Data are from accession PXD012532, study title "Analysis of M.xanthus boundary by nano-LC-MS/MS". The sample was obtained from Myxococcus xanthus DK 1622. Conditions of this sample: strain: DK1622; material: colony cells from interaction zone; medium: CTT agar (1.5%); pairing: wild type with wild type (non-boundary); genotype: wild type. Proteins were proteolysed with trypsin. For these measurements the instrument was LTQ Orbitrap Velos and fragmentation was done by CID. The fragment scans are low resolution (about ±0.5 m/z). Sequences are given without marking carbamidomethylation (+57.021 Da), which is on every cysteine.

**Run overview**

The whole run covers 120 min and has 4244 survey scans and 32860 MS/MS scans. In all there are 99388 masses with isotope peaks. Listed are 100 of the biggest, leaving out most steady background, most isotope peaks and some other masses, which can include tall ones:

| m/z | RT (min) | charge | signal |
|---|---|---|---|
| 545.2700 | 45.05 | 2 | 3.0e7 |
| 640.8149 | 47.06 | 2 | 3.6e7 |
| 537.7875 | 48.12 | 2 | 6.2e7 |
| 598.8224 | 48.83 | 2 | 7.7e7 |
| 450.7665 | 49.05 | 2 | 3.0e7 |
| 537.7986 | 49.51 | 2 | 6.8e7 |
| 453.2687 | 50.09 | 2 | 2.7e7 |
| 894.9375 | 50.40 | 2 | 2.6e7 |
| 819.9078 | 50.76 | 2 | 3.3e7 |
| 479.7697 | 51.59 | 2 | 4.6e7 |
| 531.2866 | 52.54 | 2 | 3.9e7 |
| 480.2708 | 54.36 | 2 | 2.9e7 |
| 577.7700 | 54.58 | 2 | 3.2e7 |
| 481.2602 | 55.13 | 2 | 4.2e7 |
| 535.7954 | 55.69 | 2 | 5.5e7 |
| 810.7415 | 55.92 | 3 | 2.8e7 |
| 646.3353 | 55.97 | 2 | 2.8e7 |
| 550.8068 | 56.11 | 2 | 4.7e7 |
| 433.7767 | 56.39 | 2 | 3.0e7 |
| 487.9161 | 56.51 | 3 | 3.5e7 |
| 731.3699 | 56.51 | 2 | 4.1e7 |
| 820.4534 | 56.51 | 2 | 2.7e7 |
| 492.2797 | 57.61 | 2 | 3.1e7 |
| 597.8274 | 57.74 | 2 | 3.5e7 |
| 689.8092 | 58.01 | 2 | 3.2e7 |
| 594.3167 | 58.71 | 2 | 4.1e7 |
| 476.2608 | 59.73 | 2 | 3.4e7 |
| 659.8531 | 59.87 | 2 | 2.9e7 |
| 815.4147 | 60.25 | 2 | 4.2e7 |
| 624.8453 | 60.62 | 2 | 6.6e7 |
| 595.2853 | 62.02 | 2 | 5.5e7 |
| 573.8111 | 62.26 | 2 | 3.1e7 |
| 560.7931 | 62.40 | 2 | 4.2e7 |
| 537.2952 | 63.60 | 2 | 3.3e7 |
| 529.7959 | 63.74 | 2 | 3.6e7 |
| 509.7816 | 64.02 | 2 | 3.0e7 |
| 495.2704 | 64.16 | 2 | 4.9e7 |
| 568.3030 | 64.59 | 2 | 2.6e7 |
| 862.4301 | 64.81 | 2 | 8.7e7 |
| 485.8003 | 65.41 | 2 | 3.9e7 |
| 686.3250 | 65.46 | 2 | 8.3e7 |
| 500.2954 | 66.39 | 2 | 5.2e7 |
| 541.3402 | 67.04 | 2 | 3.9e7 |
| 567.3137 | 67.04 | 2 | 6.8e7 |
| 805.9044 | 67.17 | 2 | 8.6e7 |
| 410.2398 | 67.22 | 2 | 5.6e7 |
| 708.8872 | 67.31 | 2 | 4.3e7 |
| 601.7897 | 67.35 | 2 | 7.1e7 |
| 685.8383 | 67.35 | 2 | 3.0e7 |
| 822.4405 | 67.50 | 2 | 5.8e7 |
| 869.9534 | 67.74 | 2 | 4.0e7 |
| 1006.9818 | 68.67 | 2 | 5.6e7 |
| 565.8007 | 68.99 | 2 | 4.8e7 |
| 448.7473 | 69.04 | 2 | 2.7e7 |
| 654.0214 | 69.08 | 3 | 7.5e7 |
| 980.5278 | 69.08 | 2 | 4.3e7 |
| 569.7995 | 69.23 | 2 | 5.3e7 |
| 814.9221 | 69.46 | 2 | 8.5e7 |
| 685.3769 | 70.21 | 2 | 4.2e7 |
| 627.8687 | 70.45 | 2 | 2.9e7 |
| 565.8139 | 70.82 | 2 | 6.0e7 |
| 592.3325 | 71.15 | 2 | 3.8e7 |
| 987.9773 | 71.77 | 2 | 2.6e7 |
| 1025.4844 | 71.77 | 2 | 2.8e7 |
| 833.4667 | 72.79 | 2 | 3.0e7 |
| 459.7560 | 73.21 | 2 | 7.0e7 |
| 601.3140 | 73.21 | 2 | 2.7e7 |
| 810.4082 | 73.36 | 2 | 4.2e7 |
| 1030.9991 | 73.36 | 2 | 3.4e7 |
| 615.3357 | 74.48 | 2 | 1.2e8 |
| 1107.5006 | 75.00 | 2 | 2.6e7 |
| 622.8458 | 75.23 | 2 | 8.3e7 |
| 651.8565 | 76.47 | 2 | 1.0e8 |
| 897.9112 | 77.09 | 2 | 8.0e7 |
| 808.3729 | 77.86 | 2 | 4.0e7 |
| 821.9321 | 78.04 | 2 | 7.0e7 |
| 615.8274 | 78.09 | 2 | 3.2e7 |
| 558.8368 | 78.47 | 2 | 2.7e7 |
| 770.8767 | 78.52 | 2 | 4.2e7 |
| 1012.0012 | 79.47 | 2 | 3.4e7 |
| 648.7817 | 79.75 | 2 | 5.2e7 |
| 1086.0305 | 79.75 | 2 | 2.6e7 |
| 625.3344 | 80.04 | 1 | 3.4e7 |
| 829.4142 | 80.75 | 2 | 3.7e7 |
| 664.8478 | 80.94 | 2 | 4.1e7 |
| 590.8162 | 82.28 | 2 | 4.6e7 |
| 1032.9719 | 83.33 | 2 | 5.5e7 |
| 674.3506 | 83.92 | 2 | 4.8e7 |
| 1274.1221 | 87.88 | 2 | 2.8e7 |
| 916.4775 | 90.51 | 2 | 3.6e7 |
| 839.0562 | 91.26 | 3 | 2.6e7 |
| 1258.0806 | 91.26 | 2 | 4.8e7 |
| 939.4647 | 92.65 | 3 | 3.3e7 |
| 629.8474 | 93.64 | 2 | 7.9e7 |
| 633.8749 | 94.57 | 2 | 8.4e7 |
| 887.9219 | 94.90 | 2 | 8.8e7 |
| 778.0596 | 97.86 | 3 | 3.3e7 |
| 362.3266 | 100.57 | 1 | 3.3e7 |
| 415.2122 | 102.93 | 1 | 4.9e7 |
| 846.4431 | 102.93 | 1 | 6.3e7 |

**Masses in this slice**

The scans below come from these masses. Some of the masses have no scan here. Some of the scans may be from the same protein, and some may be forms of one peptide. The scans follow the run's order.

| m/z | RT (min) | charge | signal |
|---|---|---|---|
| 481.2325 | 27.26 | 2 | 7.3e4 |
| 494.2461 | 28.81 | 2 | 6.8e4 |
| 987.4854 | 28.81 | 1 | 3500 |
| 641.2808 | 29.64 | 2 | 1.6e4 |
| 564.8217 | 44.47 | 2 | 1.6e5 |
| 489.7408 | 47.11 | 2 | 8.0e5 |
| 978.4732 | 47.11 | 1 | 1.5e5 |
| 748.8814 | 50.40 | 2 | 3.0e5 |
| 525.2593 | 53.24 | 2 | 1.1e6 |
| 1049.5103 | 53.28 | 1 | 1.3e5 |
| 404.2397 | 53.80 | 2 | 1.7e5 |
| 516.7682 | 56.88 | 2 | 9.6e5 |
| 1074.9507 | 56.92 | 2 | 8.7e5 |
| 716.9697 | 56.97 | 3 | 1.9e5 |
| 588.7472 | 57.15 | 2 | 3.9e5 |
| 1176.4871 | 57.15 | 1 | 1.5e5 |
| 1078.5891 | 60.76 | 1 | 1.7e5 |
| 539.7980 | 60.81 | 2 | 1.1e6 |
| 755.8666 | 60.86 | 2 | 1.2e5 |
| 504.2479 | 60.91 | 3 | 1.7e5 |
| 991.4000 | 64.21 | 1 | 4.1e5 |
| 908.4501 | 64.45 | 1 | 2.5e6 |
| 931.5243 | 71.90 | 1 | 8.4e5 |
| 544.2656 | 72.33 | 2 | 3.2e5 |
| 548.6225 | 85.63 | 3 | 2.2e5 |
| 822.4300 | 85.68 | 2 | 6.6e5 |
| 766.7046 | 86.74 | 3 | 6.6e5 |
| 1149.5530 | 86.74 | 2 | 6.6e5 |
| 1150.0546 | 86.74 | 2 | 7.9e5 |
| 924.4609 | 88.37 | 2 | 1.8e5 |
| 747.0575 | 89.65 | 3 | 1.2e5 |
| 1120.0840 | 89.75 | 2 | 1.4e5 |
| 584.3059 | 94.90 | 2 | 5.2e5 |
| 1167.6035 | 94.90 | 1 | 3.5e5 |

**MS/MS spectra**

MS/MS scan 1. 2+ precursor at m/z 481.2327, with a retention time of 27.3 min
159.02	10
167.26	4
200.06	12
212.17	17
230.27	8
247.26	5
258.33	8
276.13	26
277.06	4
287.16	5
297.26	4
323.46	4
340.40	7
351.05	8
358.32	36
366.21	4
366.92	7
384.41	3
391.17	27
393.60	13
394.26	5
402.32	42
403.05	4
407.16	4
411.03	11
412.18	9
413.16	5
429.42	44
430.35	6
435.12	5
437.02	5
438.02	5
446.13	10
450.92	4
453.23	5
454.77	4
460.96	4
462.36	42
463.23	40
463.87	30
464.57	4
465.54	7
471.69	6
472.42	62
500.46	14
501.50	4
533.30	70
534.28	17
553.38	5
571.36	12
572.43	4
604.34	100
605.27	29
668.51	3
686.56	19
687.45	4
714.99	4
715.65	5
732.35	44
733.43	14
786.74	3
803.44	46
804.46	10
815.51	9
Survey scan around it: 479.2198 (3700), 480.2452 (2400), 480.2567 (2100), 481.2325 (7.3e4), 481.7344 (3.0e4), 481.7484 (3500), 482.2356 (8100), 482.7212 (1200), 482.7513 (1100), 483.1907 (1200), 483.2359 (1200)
Top candidate: ASAQAAADEK (0.99)
Ions assigned: 159.02 is b2, 212.17 is b3-18, 230.27 is b3, 258.33 is y5-18^2 or y2-18, 276.13 is y2, 358.32 is b4, 391.17 is y3, 402.32 is y8^2, 429.42 is b5, 430.35 is b5 M+1, 446.13 is y9^2, 462.36 is y4, 472.42 is precursor-18^2, 500.46 is b6, 501.50 is b6 M+1, 533.30 is y5, 534.28 is y5 M+1, 553.38 is b7-18, 571.36 is b7, 572.43 is b7 M+1, 604.34 is y6, 605.27 is y6 M+1, 668.51 is b8-18, 686.56 is b8, 687.45 is b8 M+1, 732.35 is y7, 733.43 is y7 M+1, 803.44 is y8, 804.46 is y8 M+1, 815.51 is b9

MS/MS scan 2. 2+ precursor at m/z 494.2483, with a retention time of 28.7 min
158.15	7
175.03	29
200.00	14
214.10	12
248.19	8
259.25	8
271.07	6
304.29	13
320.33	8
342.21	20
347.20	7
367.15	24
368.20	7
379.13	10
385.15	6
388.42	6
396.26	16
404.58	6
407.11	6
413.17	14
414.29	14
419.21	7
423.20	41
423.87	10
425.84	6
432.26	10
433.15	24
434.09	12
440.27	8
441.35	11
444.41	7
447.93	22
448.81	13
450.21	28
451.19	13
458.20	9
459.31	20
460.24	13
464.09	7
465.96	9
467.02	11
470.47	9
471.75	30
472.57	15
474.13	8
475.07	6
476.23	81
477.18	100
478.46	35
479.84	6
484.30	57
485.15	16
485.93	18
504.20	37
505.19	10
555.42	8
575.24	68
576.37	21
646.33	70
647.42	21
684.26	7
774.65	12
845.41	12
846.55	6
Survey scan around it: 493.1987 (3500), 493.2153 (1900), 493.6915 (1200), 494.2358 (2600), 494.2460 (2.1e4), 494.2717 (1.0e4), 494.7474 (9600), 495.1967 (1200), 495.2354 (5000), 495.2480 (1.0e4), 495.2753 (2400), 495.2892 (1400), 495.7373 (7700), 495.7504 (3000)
Top candidate: AAAQAAAEER (0.99)
Ions assigned: 158.15 is y1-17, 175.03 is y1, 214.10 is b3, 342.21 is b4, 385.15 is a5, 413.17 is b5, 423.20 is y8^2, 433.15 is y3, 484.30 is b6, 504.20 is y4, 505.19 is y4 M+1, 575.24 is y5, 576.37 is y5 M+1, 646.33 is y6, 647.42 is y6 M+1, 684.26 is b8, 845.41 is y8, 846.55 is y8 M+1

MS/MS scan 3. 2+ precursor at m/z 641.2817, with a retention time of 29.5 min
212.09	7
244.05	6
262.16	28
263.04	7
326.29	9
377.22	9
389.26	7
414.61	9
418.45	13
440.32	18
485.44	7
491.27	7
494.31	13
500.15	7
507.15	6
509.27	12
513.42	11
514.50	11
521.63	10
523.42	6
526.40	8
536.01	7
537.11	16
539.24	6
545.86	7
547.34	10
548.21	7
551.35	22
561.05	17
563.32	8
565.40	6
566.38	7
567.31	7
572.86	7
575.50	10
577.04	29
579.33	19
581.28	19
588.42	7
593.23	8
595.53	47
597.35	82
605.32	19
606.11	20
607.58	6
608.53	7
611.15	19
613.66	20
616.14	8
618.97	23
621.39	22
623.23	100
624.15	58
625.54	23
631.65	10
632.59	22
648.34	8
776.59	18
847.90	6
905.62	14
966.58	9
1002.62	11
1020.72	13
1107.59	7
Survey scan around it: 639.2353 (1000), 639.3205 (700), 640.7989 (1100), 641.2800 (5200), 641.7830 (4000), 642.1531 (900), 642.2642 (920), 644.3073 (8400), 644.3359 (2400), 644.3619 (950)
Top candidate: SSSDEQTEGVSR (0.99)
Ions assigned: 262.16 is b3 or y2, 377.22 is b4, 418.45 is y4, 547.34 is y5, 632.59 is precursor-18^2, 648.34 is y6, 776.59 is y7, 905.62 is y8, 1002.62 is b10-18 or y9-18, 1020.72 is y9 or b10

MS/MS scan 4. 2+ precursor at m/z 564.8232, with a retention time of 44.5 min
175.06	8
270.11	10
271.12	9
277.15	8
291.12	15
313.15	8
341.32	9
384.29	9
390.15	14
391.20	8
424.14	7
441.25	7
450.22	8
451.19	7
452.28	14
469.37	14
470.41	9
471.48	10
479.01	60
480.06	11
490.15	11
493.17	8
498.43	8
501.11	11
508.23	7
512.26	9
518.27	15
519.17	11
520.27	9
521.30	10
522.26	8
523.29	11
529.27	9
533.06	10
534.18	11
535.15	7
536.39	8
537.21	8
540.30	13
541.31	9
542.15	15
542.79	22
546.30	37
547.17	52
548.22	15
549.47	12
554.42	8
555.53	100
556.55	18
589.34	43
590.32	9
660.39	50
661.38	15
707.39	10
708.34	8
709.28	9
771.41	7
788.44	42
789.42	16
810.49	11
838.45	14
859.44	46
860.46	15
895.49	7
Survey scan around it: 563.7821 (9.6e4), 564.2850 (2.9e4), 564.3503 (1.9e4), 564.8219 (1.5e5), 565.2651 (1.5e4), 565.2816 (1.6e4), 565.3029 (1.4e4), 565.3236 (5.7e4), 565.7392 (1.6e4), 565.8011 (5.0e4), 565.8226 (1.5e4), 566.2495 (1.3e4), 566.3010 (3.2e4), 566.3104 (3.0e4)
Top candidate: IGVAQAAQVGSK (0.99)
Ions assigned: 270.11 is b3, 291.12 is y3, 313.15 is a4, 341.32 is b4, 390.15 is y4, 441.25 is a5, 452.28 is b5-17, 469.37 is b5, 508.23 is y11^2, 518.27 is y5, 523.29 is b6-17, 540.30 is b6, 555.53 is precursor-18^2, 589.34 is y6, 590.32 is y6 M+1, 660.39 is y7, 661.38 is y7 M+1, 771.41 is y8-17, 788.44 is y8, 789.42 is y8 M+1, 810.49 is a9, 838.45 is b9, 859.44 is y9, 860.46 is y9 M+1, 895.49 is b10

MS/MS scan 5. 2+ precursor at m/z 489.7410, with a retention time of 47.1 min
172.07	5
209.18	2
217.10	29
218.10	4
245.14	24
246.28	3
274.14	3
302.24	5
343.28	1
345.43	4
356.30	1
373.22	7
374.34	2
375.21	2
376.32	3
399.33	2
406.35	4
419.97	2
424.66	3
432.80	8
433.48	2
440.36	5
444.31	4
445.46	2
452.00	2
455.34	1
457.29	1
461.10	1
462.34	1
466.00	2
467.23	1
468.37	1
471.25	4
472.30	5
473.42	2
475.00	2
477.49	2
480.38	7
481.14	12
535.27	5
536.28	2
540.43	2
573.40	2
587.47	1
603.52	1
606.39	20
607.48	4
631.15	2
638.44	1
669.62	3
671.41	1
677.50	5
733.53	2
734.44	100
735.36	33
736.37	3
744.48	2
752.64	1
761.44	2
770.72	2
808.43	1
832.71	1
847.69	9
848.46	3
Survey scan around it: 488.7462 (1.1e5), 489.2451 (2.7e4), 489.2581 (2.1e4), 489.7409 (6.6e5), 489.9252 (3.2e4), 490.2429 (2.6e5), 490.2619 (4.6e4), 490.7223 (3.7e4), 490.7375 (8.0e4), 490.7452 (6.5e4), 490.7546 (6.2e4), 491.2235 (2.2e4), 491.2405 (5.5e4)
Top candidate: MLGAAEGMAK (0.99)
Ions assigned: 217.10 is a2, 245.14 is b2, 274.14 is a3, 302.24 is b3, 373.22 is b4, 374.34 is b4 M+1, 406.35 is y4, 444.31 is b5, 481.14 is precursor-18^2, 535.27 is y5, 536.28 is y5 M+1, 573.40 is b6, 606.39 is y6, 607.48 is y6 M+1, 677.50 is y7, 734.44 is y8, 735.36 is y8 M+1, 847.69 is y9

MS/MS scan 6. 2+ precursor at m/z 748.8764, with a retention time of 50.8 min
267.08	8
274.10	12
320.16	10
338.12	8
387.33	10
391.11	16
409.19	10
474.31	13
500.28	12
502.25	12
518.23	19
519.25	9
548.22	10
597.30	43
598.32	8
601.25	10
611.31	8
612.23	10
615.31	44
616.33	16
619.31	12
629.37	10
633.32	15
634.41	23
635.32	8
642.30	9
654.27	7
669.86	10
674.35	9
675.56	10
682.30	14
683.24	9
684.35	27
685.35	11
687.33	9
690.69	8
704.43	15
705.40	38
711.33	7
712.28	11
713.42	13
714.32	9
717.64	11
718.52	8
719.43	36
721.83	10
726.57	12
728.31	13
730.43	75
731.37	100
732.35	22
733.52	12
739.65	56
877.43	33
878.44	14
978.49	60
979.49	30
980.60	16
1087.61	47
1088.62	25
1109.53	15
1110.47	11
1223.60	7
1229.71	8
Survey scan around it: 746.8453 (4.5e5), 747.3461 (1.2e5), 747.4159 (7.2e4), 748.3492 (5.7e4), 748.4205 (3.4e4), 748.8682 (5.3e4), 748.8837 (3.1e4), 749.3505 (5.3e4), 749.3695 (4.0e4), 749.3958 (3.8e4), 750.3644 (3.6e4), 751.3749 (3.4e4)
Top candidate: no peptide assigned

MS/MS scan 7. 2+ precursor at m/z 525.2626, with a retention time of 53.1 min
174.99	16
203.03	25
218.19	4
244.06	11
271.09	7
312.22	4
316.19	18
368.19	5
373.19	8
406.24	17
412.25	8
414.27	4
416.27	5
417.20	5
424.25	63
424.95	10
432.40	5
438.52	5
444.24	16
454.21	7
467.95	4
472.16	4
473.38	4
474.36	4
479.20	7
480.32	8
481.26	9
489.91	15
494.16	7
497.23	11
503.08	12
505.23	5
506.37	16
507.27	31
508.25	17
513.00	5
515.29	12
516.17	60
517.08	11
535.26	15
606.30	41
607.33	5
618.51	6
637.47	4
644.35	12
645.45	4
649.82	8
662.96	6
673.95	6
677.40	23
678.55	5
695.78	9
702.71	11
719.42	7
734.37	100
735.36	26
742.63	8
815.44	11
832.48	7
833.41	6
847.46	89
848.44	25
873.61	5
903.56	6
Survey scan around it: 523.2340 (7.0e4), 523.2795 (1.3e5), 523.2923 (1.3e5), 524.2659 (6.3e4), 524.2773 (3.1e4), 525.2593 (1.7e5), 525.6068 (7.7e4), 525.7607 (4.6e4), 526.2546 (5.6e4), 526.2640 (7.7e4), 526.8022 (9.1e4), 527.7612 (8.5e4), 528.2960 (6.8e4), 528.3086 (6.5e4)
Compared with scan 5, the neutral mass is about 71.04 Da heavier. Recurring here: scan 5's y4, y5, y6, y7, y8 and y9. Moved by the same mass: that scan's b2 to 316.19 (b3 here), b3 to 373.19 (b4 here), b4 to 444.24 (b5 here), b5 to 515.29 (b6 here), b6 to 644.35 (b7 here).
Top candidate: AMLGAAEGMAK (0.99)
Ions assigned: 174.99 is a2, 203.03 is b2, 218.19 is y2, 316.19 is b3, 373.19 is b4, 406.24 is y4, 416.27 is a5, 424.25 is y9^2, 444.24 is b5, 489.91 is y10^2, 497.23 is b6-18, 515.29 is b6, 516.17 is precursor-18^2, 535.26 is y5, 606.30 is y6, 607.33 is y6 M+1, 644.35 is b7, 645.45 is b7 M+1, 677.40 is y7, 678.55 is y7 M+1, 734.37 is y8, 735.36 is y8 M+1, 832.48 is b9, 847.46 is y9, 848.44 is y9 M+1, 903.56 is b10

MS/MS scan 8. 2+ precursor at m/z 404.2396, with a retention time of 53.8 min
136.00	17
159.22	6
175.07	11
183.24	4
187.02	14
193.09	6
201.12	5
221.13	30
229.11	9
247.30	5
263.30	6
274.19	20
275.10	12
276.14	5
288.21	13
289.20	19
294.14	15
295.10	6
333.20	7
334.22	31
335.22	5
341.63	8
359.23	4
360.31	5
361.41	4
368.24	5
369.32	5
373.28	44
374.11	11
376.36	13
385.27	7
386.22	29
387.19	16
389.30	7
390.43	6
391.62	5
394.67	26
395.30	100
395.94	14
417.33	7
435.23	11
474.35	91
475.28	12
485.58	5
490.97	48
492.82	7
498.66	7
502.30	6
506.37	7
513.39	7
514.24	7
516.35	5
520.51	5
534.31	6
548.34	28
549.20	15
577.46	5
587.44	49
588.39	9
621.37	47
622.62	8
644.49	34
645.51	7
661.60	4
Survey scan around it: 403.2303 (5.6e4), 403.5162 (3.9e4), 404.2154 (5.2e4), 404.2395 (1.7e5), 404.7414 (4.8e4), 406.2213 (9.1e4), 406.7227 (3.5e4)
Top candidate: YGLTVVR (0.99)
Ions assigned: 175.07 is y1, 193.09 is a2, 221.13 is b2, 274.19 is y2, 294.14 is y5^2, 334.22 is b3, 373.28 is y3, 374.11 is y3 M+1, 395.30 is precursor-18^2, 417.33 is b4-18, 435.23 is b4, 474.35 is y4, 475.28 is y4 M+1, 506.37 is a5, 516.35 is b5-18, 534.31 is b5, 587.44 is y5, 588.39 is y5 M+1, 644.49 is y6, 645.51 is y6 M+1

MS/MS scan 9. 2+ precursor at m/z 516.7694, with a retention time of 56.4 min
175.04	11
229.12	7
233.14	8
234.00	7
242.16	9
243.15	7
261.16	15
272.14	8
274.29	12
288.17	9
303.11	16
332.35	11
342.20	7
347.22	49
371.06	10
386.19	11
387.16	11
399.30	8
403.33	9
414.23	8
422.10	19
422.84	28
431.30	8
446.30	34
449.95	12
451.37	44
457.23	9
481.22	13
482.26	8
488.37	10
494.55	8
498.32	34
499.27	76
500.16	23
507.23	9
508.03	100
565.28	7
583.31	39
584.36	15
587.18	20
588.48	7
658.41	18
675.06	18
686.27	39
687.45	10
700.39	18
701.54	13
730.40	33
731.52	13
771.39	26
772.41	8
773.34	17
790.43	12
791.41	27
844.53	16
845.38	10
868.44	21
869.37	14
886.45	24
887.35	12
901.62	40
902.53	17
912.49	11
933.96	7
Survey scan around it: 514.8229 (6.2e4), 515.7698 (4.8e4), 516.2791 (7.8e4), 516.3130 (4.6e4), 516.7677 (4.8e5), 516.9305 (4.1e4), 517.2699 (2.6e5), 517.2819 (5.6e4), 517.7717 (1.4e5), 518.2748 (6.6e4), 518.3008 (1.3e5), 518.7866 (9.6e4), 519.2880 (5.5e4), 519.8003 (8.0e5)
Top candidate: MGNFHVSIK (0.99)
Ions assigned: 242.16 is y2-18, 303.11 is b3, 347.22 is y3, 422.84 is y7^2, 446.30 is y4, 451.37 is y8^2, 508.03 is precursor-18^2, 565.28 is y5-18, 583.31 is y5, 584.36 is y5 M+1, 587.18 is b5, 686.27 is b6, 687.45 is b6 M+1, 730.40 is y6, 731.52 is y6 M+1, 773.34 is b7, 844.53 is y7, 845.38 is y7 M+1, 868.44 is b8-18, 886.45 is b8, 887.35 is b8 M+1, 901.62 is y8, 902.53 is y8 M+1

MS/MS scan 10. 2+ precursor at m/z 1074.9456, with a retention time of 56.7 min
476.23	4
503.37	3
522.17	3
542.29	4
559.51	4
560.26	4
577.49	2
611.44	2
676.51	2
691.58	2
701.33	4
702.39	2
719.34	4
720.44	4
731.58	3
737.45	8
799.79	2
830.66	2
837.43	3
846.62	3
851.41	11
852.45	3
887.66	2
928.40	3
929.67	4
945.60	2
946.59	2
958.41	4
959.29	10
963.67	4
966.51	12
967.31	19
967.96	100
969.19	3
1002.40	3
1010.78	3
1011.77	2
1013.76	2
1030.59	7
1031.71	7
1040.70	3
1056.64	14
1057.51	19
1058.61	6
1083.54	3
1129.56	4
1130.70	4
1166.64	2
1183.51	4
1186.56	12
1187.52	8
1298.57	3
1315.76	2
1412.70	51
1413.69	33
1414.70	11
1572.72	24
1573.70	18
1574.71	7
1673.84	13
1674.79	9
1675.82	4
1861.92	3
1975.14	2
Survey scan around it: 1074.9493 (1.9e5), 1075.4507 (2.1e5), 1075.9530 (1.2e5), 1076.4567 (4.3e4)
Top candidate: TNPYTCPEGYDCSTSQIR (0.99)
Ions assigned: 476.23 is b4, 503.37 is y4, 560.26 is b5-17, 691.58 is y6, 719.34 is b6-18, 720.44 is b6-17, 737.45 is b6, 837.43 is y14^2, 851.41 is y7, 852.45 is y7 M+1, 966.51 is y8, 967.31 is y16^2, 1002.40 is b9-18, 1129.56 is y9, 1166.64 is b10-17, 1183.51 is b10, 1186.56 is y10, 1187.52 is y10 M+1, 1315.76 is y11, 1412.70 is y12, 1413.69 is y12 M+1, 1572.72 is y13, 1573.70 is y13 M+1, 1673.84 is y14, 1674.79 is y14 M+1, 1861.92 is b16

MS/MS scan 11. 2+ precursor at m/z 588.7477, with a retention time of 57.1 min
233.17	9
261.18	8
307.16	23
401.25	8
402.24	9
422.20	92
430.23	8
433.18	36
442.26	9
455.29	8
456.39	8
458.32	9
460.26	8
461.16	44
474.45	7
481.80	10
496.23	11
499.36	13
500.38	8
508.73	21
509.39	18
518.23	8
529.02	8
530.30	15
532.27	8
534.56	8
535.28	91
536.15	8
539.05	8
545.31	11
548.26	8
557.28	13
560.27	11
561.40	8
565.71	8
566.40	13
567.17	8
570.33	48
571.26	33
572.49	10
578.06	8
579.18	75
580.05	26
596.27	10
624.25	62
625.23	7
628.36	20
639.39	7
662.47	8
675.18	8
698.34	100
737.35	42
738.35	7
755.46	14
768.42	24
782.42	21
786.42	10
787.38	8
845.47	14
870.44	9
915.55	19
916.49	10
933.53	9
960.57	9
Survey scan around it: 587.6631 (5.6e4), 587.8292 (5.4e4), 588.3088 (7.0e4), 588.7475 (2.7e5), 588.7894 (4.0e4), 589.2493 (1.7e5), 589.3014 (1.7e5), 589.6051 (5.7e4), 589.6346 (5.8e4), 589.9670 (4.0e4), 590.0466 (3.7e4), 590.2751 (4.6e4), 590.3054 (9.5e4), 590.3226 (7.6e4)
Top candidate: ESDFYIDCK (0.99)
Ions assigned: 307.16 is y2, 422.20 is y3, 461.16 is b4-18, 518.23 is y4-17, 535.28 is y4, 536.15 is y4 M+1, 624.25 is b5-18, 625.23 is b5-18 M+1, 698.34 is y5, 737.35 is b6-18, 755.46 is b6, 845.47 is y6, 870.44 is b7, 960.57 is y7

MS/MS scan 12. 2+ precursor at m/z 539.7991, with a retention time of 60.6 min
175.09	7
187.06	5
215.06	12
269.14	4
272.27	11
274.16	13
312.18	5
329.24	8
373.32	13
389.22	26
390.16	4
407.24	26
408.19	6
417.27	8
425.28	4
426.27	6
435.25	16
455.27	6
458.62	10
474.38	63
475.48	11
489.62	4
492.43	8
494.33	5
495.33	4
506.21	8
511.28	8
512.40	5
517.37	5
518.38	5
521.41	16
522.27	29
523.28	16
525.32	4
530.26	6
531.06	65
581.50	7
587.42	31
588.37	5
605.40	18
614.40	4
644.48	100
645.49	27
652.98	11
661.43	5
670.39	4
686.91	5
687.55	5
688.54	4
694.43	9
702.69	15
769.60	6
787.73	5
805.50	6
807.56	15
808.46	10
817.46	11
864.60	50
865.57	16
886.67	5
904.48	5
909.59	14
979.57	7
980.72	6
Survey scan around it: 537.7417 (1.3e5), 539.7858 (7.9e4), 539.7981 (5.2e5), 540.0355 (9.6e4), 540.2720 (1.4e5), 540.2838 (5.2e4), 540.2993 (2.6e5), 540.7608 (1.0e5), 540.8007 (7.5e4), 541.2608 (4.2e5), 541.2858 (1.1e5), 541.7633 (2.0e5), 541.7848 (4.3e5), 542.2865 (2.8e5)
Relative to scan 8, this peptide measures about 271.12 Da heavier. The peaks in common include that scan's y1, y2, y3, y4, y5 and y6. Shifted by that mass: scan 8's b3 to 605.40 (b6 here), b5 to 805.50 (b8 here).
Top candidate: VDGYGLTVVR (0.99)
Ions assigned: 175.09 is y1, 215.06 is b2, 272.27 is b3, 274.16 is y2, 373.32 is y3, 407.24 is a4, 417.27 is b4-18, 435.25 is b4, 474.38 is y4, 475.48 is y4 M+1, 531.06 is precursor-18^2, 587.42 is y5, 588.37 is y5 M+1, 605.40 is b6, 644.48 is y6, 645.49 is y6 M+1, 805.50 is b8, 807.56 is y7, 808.46 is y7 M+1, 864.60 is y8, 865.57 is y8 M+1, 886.67 is b9-18, 904.48 is b9, 979.57 is y9

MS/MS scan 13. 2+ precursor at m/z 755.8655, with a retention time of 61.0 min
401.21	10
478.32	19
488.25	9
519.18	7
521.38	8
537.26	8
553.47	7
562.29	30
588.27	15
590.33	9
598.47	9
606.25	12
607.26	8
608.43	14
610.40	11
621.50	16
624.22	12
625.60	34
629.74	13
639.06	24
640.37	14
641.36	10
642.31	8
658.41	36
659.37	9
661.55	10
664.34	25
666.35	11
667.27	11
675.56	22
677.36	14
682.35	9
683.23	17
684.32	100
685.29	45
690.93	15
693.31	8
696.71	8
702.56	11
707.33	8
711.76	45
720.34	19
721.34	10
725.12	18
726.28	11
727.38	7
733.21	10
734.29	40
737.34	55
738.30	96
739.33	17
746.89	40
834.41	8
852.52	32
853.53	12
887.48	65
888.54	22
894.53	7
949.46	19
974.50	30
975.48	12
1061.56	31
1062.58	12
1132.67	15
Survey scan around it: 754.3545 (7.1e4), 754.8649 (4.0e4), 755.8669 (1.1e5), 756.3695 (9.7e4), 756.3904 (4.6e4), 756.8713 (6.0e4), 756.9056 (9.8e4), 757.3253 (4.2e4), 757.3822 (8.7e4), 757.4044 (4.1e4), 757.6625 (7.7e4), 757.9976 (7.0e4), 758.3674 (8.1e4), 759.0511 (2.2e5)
Top candidate: AYGSASSPIDGLVHH (0.99)
Ions assigned: 519.18 is b6-18, 537.26 is b6, 562.29 is y5, 606.25 is b7-18, 610.40 is y12^2, 624.22 is b7, 639.06 is y13^2, 677.36 is y6, 693.31 is a8, 720.34 is y14^2, 746.89 is precursor-18^2, 834.41 is b9, 887.48 is y8, 888.54 is y8 M+1, 949.46 is b10, 974.50 is y9, 975.48 is y9 M+1, 1061.56 is y10, 1062.58 is y10 M+1, 1132.67 is y11

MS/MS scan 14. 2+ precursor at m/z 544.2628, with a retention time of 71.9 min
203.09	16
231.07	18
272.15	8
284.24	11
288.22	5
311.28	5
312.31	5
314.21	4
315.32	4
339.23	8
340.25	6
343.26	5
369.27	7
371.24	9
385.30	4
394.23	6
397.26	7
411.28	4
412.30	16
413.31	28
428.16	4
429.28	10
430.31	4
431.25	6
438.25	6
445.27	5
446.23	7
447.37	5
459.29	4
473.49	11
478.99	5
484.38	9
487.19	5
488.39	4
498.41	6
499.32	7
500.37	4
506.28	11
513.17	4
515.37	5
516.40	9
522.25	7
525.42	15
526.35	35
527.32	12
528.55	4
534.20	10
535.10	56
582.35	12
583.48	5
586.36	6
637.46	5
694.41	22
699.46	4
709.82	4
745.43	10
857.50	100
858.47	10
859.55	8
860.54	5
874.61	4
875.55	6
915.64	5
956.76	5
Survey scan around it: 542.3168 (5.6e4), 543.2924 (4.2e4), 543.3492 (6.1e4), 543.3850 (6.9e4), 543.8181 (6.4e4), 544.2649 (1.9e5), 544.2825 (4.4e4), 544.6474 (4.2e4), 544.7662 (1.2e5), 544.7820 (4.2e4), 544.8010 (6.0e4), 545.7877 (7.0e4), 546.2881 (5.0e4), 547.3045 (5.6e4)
Top candidate: MVYGDFSIR (0.99)
Ions assigned: 203.09 is a2, 231.07 is b2, 288.22 is y2, 394.23 is b3, 429.28 is y7^2, 522.25 is y4, 535.10 is precursor-18^2, 637.46 is y5, 694.41 is y6, 857.50 is y7, 858.47 is y7 M+1

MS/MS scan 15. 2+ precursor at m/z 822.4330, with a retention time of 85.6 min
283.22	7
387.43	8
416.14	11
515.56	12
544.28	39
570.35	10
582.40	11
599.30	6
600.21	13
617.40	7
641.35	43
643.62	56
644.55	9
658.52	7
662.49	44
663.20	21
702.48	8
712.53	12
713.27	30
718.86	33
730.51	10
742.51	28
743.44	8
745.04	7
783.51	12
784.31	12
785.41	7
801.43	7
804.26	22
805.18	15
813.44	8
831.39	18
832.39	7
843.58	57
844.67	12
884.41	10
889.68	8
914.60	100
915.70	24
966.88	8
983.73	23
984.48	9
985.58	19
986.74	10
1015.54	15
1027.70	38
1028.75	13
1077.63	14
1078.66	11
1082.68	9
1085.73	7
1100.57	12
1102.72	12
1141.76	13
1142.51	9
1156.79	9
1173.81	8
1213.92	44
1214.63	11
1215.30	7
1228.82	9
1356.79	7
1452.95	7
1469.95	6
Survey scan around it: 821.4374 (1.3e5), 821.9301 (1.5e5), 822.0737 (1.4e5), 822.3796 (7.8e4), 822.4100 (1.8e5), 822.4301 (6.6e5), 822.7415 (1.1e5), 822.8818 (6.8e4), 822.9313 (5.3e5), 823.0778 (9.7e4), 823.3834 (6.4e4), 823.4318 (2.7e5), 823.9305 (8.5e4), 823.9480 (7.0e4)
Top candidate: MGNGAGELATVVQQLR (0.99)
Ions assigned: 544.28 is y4, 599.30 is b7-18, 600.21 is b7-17, 617.40 is b7, 662.49 is y13-18^2, 702.48 is a8, 730.51 is b8, 742.51 is y6, 743.44 is y6 M+1, 784.31 is b9-17, 785.41 is b9-17 M+1, 801.43 is b9, 813.44 is precursor-18^2, 843.58 is y7, 844.67 is y7 M+1, 884.41 is b10-18, 914.60 is y8, 915.70 is y8 M+1, 1027.70 is y9, 1028.75 is y9 M+1, 1082.68 is b12-18, 1100.57 is b12, 1156.79 is y10, 1213.92 is y11, 1356.79 is b14, 1469.95 is b15

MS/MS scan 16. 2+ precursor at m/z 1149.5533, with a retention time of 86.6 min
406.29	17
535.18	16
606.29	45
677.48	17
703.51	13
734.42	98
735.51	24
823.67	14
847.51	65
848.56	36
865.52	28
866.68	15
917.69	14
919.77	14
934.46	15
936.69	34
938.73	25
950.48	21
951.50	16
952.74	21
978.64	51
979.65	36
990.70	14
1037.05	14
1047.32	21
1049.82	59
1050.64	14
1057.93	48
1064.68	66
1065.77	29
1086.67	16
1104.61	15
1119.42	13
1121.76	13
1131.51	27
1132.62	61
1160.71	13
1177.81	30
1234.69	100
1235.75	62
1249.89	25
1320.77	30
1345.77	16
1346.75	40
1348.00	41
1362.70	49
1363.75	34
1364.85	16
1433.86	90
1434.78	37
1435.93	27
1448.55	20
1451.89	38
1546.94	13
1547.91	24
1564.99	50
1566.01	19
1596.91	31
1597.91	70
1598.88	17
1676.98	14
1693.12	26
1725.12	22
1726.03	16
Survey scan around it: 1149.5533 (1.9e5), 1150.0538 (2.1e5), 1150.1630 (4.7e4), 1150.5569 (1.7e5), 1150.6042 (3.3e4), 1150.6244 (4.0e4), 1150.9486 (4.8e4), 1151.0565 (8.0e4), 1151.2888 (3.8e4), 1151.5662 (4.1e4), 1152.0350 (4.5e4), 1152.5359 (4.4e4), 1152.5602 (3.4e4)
Relative to scan 7, this peptide measures about 1248.58 Da heavier. The peaks in common include scan 7's y4, y5, y6, y7, y8 and y9. Moved by the same mass: scan 7's b2 to 1451.89 (b14 here), b3 to 1564.99 (b15 here), b5 to 1693.12 (b17 here).
Top candidate: LAGGFQQYAQGQAMLGAAEGMAK (0.99)
Ions assigned: 406.29 is y4, 535.18 is y5, 606.29 is y6, 677.48 is y7, 734.42 is y8, 735.51 is y8 M+1, 847.51 is y9, 848.56 is y9 M+1, 865.52 is b8, 866.68 is b8 M+1, 919.77 is b9-17, 936.69 is b9, 978.64 is y10, 979.65 is y10 M+1, 1049.82 is y11, 1050.64 is y11 M+1, 1057.93 is y21^2, 1064.68 is b10, 1065.77 is b10 M+1, 1104.61 is b11-17, 1121.76 is b11, 1160.71 is y12-17, 1177.81 is y12, 1234.69 is y13, 1235.75 is y13 M+1, 1249.89 is b12, 1320.77 is b13, 1345.77 is y14-17, 1362.70 is y14, 1363.75 is y14 M+1, 1433.86 is y15, 1434.78 is y15 M+1, 1451.89 is b14, 1546.94 is b15-18, 1547.91 is b15-17, 1564.99 is b15, 1566.01 is b15 M+1, 1596.91 is y16, 1693.12 is b17, 1725.12 is y17, 1726.03 is y17 M+1

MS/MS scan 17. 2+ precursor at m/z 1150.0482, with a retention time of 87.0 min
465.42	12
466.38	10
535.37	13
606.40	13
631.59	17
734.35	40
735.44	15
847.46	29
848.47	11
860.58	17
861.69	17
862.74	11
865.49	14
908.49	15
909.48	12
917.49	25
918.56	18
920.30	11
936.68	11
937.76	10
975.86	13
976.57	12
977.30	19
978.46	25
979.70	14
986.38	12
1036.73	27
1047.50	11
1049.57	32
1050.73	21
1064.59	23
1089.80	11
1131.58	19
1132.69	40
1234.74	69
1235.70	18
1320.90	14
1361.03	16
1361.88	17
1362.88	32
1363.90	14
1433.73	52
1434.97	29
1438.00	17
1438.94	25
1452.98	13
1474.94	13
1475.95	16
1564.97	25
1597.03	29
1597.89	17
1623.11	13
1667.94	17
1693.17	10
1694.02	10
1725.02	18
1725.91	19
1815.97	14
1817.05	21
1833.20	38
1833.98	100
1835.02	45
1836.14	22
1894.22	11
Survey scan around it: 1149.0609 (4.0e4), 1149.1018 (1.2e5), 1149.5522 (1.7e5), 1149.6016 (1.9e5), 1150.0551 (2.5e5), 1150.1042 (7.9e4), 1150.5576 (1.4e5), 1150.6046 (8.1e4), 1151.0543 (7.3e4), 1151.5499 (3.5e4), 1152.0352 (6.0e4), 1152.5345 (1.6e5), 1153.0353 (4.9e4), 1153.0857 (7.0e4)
Top candidate: LAGGFQQYAQGQAMLGAAEGMAK selected as M+1 (0.85) / something else (0.15)
Ions assigned: 535.37 is y5, 606.40 is y6, 734.35 is y8, 735.44 is y8 M+1, 847.46 is y9 or b8-18, 865.49 is b8, 908.49 is a9, 936.68 is b9, 978.46 is y10, 1036.73 is a10, 1047.50 is b10-17, 1049.57 is y11, 1050.73 is y11 M+1, 1064.59 is b10, 1234.74 is y13, 1235.70 is y13 M+1, 1320.90 is b13, 1362.88 is y14, 1363.90 is y14 M+1, 1433.73 is y15, 1564.97 is b15, 1597.03 is y16, 1597.89 is y16 M+1, 1725.02 is y17, 1725.91 is y17 M+1

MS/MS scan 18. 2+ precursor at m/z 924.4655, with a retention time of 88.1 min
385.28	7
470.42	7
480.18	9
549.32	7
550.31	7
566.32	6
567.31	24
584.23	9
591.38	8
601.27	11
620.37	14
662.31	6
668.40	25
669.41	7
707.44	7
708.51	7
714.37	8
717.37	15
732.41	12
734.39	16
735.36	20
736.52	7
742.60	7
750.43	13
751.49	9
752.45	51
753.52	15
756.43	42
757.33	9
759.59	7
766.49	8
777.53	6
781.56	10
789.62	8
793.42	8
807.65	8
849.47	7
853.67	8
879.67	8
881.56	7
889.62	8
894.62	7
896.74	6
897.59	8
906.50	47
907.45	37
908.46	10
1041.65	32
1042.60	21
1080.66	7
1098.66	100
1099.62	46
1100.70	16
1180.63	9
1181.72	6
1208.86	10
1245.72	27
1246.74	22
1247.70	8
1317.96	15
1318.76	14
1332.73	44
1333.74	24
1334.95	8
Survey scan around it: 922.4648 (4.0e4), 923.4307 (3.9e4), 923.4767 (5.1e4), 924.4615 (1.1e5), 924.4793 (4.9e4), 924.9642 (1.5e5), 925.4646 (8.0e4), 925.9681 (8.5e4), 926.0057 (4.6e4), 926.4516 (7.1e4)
Top candidate: LSDSLSFGPYLTGTYAR (0.99)
Ions assigned: 385.28 is b4-18, 549.32 is y5-18, 567.31 is y5, 668.40 is y6, 669.41 is y6 M+1, 732.41 is b7-18, 750.43 is b7, 781.56 is y7, 1041.65 is y9, 1042.60 is y9 M+1, 1080.66 is y10-18, 1098.66 is y10, 1099.62 is y10 M+1, 1180.63 is b11, 1181.72 is b11 M+1, 1245.72 is y11, 1246.74 is y11 M+1, 1332.73 is y12, 1333.74 is y12 M+1

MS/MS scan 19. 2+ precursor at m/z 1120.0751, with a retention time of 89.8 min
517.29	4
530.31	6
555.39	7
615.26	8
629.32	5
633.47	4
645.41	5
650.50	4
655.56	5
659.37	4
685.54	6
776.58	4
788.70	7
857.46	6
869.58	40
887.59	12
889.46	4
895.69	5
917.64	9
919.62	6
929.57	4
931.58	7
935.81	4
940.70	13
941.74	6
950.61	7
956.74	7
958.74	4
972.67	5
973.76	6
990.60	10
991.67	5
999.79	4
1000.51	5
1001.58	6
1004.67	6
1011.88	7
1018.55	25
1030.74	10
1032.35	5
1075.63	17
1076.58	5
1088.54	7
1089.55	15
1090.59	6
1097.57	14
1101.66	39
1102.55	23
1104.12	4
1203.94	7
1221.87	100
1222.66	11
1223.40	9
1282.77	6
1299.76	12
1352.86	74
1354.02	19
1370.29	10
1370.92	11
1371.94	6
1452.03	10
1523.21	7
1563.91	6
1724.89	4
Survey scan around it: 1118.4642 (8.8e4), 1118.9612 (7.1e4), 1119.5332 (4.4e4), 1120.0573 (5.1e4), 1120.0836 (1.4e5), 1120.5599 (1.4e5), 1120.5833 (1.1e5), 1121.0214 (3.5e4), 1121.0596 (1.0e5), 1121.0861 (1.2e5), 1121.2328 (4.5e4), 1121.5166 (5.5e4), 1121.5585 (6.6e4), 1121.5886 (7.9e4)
Top candidate: LEDAGCAAVMPLAAPIGSGLGIR (0.90)
Ions assigned: 659.37 is y7, 869.58 is y9, 887.59 is b9, 940.70 is y10, 990.60 is a10, 1000.51 is b10-18, 1011.88 is y11, 1018.55 is b10, 1097.57 is b11-18, 1203.94 is y13-18, 1221.87 is y13, 1299.76 is b13, 1352.86 is y14, 1354.02 is y14 M+1, 1370.92 is b14, 1371.94 is b14 M+1, 1452.03 is y15, 1724.89 is b18

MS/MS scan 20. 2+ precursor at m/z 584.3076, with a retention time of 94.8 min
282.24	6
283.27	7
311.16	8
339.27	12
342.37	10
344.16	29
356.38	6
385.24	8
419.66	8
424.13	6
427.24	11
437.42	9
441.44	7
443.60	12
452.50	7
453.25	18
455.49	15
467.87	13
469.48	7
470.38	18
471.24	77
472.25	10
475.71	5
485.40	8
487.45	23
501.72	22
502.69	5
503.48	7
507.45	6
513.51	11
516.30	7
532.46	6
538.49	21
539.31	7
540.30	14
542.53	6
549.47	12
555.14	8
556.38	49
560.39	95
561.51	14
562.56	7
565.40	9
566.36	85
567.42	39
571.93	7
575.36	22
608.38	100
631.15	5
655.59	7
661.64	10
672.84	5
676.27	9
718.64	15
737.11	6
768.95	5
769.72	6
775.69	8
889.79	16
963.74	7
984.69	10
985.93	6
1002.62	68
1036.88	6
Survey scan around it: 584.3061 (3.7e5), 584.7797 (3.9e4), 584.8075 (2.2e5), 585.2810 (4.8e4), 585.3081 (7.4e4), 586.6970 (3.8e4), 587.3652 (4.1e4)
Top candidate: LIEGFTGGNLF (0.99)
Ions assigned: 339.27 is b3-17, 356.38 is b3, 385.24 is a4, 507.45 is y5, 532.46 is a5, 560.39 is b5, 561.51 is b5 M+1, 575.36 is precursor-18^2, 608.38 is y6, 1002.62 is b10

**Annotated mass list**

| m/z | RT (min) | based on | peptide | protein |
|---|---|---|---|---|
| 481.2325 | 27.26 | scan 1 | ASAQAAADEK | AMIN domain-containing protein (Q1D8U9) |
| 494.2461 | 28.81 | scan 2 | AAAQAAAEER | AMIN domain-containing protein (Q1D8U9) |
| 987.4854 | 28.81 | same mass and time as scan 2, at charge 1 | AAAQAAAEER | AMIN domain-containing protein (Q1D8U9) |
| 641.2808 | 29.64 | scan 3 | SSSDEQTEGVSR | Methyl-accepting chemotaxis protein (MCP) signaling domain (Q1D6S3) |
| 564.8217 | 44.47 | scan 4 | IGVAQAAQVGSK | Methyl-accepting chemotaxis protein (MCP) signaling domain (Q1D6S3) |
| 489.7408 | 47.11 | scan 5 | MLGAAEGMAK | Antifreeze protein (Q1D0V2) |
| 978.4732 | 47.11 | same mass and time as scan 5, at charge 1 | MLGAAEGMAK | Antifreeze protein (Q1D0V2) |
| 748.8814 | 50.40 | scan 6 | unknown | - |
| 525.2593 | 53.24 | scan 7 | AMLGAAEGMAK | Antifreeze protein (Q1D0V2) |
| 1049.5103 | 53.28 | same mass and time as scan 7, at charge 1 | AMLGAAEGMAK | Antifreeze protein (Q1D0V2) |
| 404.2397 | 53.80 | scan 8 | YGLTVVR | Antifreeze protein (Q1D0V2) |
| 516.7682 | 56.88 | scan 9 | MGNFHVSIK | Antifreeze protein (Q1D0V2) |
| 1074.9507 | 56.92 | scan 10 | TNPYTCPEGYDCSTSQIR | Outer membrane protein beta-barrel domain-containing protein (Q1D139) |
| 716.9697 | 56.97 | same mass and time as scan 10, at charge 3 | TNPYTCPEGYDCSTSQIR | Outer membrane protein beta-barrel domain-containing protein (Q1D139) |
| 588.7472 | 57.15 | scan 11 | ESDFYIDCK | pyrE |
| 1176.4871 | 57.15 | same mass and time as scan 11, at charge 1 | ESDFYIDCK | pyrE |
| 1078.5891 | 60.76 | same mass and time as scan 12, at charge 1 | VDGYGLTVVR | Antifreeze protein (Q1D0V2) |
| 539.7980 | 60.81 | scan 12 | VDGYGLTVVR | Antifreeze protein (Q1D0V2) |
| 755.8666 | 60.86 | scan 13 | AYGSASSPIDGLVHH | thiG |
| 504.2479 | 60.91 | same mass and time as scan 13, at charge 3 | AYGSASSPIDGLVHH | thiG |
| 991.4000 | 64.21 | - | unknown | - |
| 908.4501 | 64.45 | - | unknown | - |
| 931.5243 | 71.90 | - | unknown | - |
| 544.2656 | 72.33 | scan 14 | MVYGDFSIR | Antifreeze protein (Q1D0V2) |
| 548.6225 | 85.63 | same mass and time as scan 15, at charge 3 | MGNGAGELATVVQQLR | Methyl-accepting chemotaxis protein (MCP) signaling domain (Q1D6S3) |
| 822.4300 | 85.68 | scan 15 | MGNGAGELATVVQQLR | Methyl-accepting chemotaxis protein (MCP) signaling domain (Q1D6S3) |
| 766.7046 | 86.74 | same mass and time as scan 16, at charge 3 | LAGGFQQYAQGQAMLGAAEGMAK | Antifreeze protein (Q1D0V2) |
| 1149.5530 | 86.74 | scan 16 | LAGGFQQYAQGQAMLGAAEGMAK | Antifreeze protein (Q1D0V2) |
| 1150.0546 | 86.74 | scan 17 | LAGGFQQYAQGQAMLGAAEGMAK selected as M+1 | Antifreeze protein (Q1D0V2) |
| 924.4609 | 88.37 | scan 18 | LSDSLSFGPYLTGTYAR | Outer membrane protein beta-barrel domain-containing protein (Q1D139) |
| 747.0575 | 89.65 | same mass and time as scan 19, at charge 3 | LEDAGCAAVMPLAAPIGSGLGIR | thiG |
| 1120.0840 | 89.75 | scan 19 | LEDAGCAAVMPLAAPIGSGLGIR | thiG |
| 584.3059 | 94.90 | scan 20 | LIEGFTGGNLF | Antifreeze protein (Q1D0V2) |
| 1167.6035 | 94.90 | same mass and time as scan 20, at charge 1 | LIEGFTGGNLF | Antifreeze protein (Q1D0V2) |

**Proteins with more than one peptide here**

- Scans 1 and 2: 2 peptides of AMIN domain-containing protein (MXAN_2707, Q1D8U9). These scans cover residues 253-262 and 336-345 of its 498 residues.
- Scans 3, 4 and 15: 3 peptides of Methyl-accepting chemotaxis protein (MCP) signaling domain (MXAN_3453, Q1D6S3). These scans cover residues 196-207 and 448-475 of its 737 residues.
- Scans 5, 7, 8, 9, 12, 14, 16, 17 and 20: 8 peptides of Antifreeze protein (MXAN_5582, Q1D0V2). These scans cover residues 79-89, 125-133, 206-224 and 243-265 of its 349 residues.
- Scans 10 and 18: 2 peptides of Outer membrane protein beta-barrel domain-containing protein (MXAN_5491, Q1D139). These scans cover residues 108-125 and 191-207 of its 251 residues.
- Scans 13 and 19: 2 peptides of Thiazole synthase (thiG, Q1D7A6). These scans cover residues 147-169 and 247-261 of its 261 residues.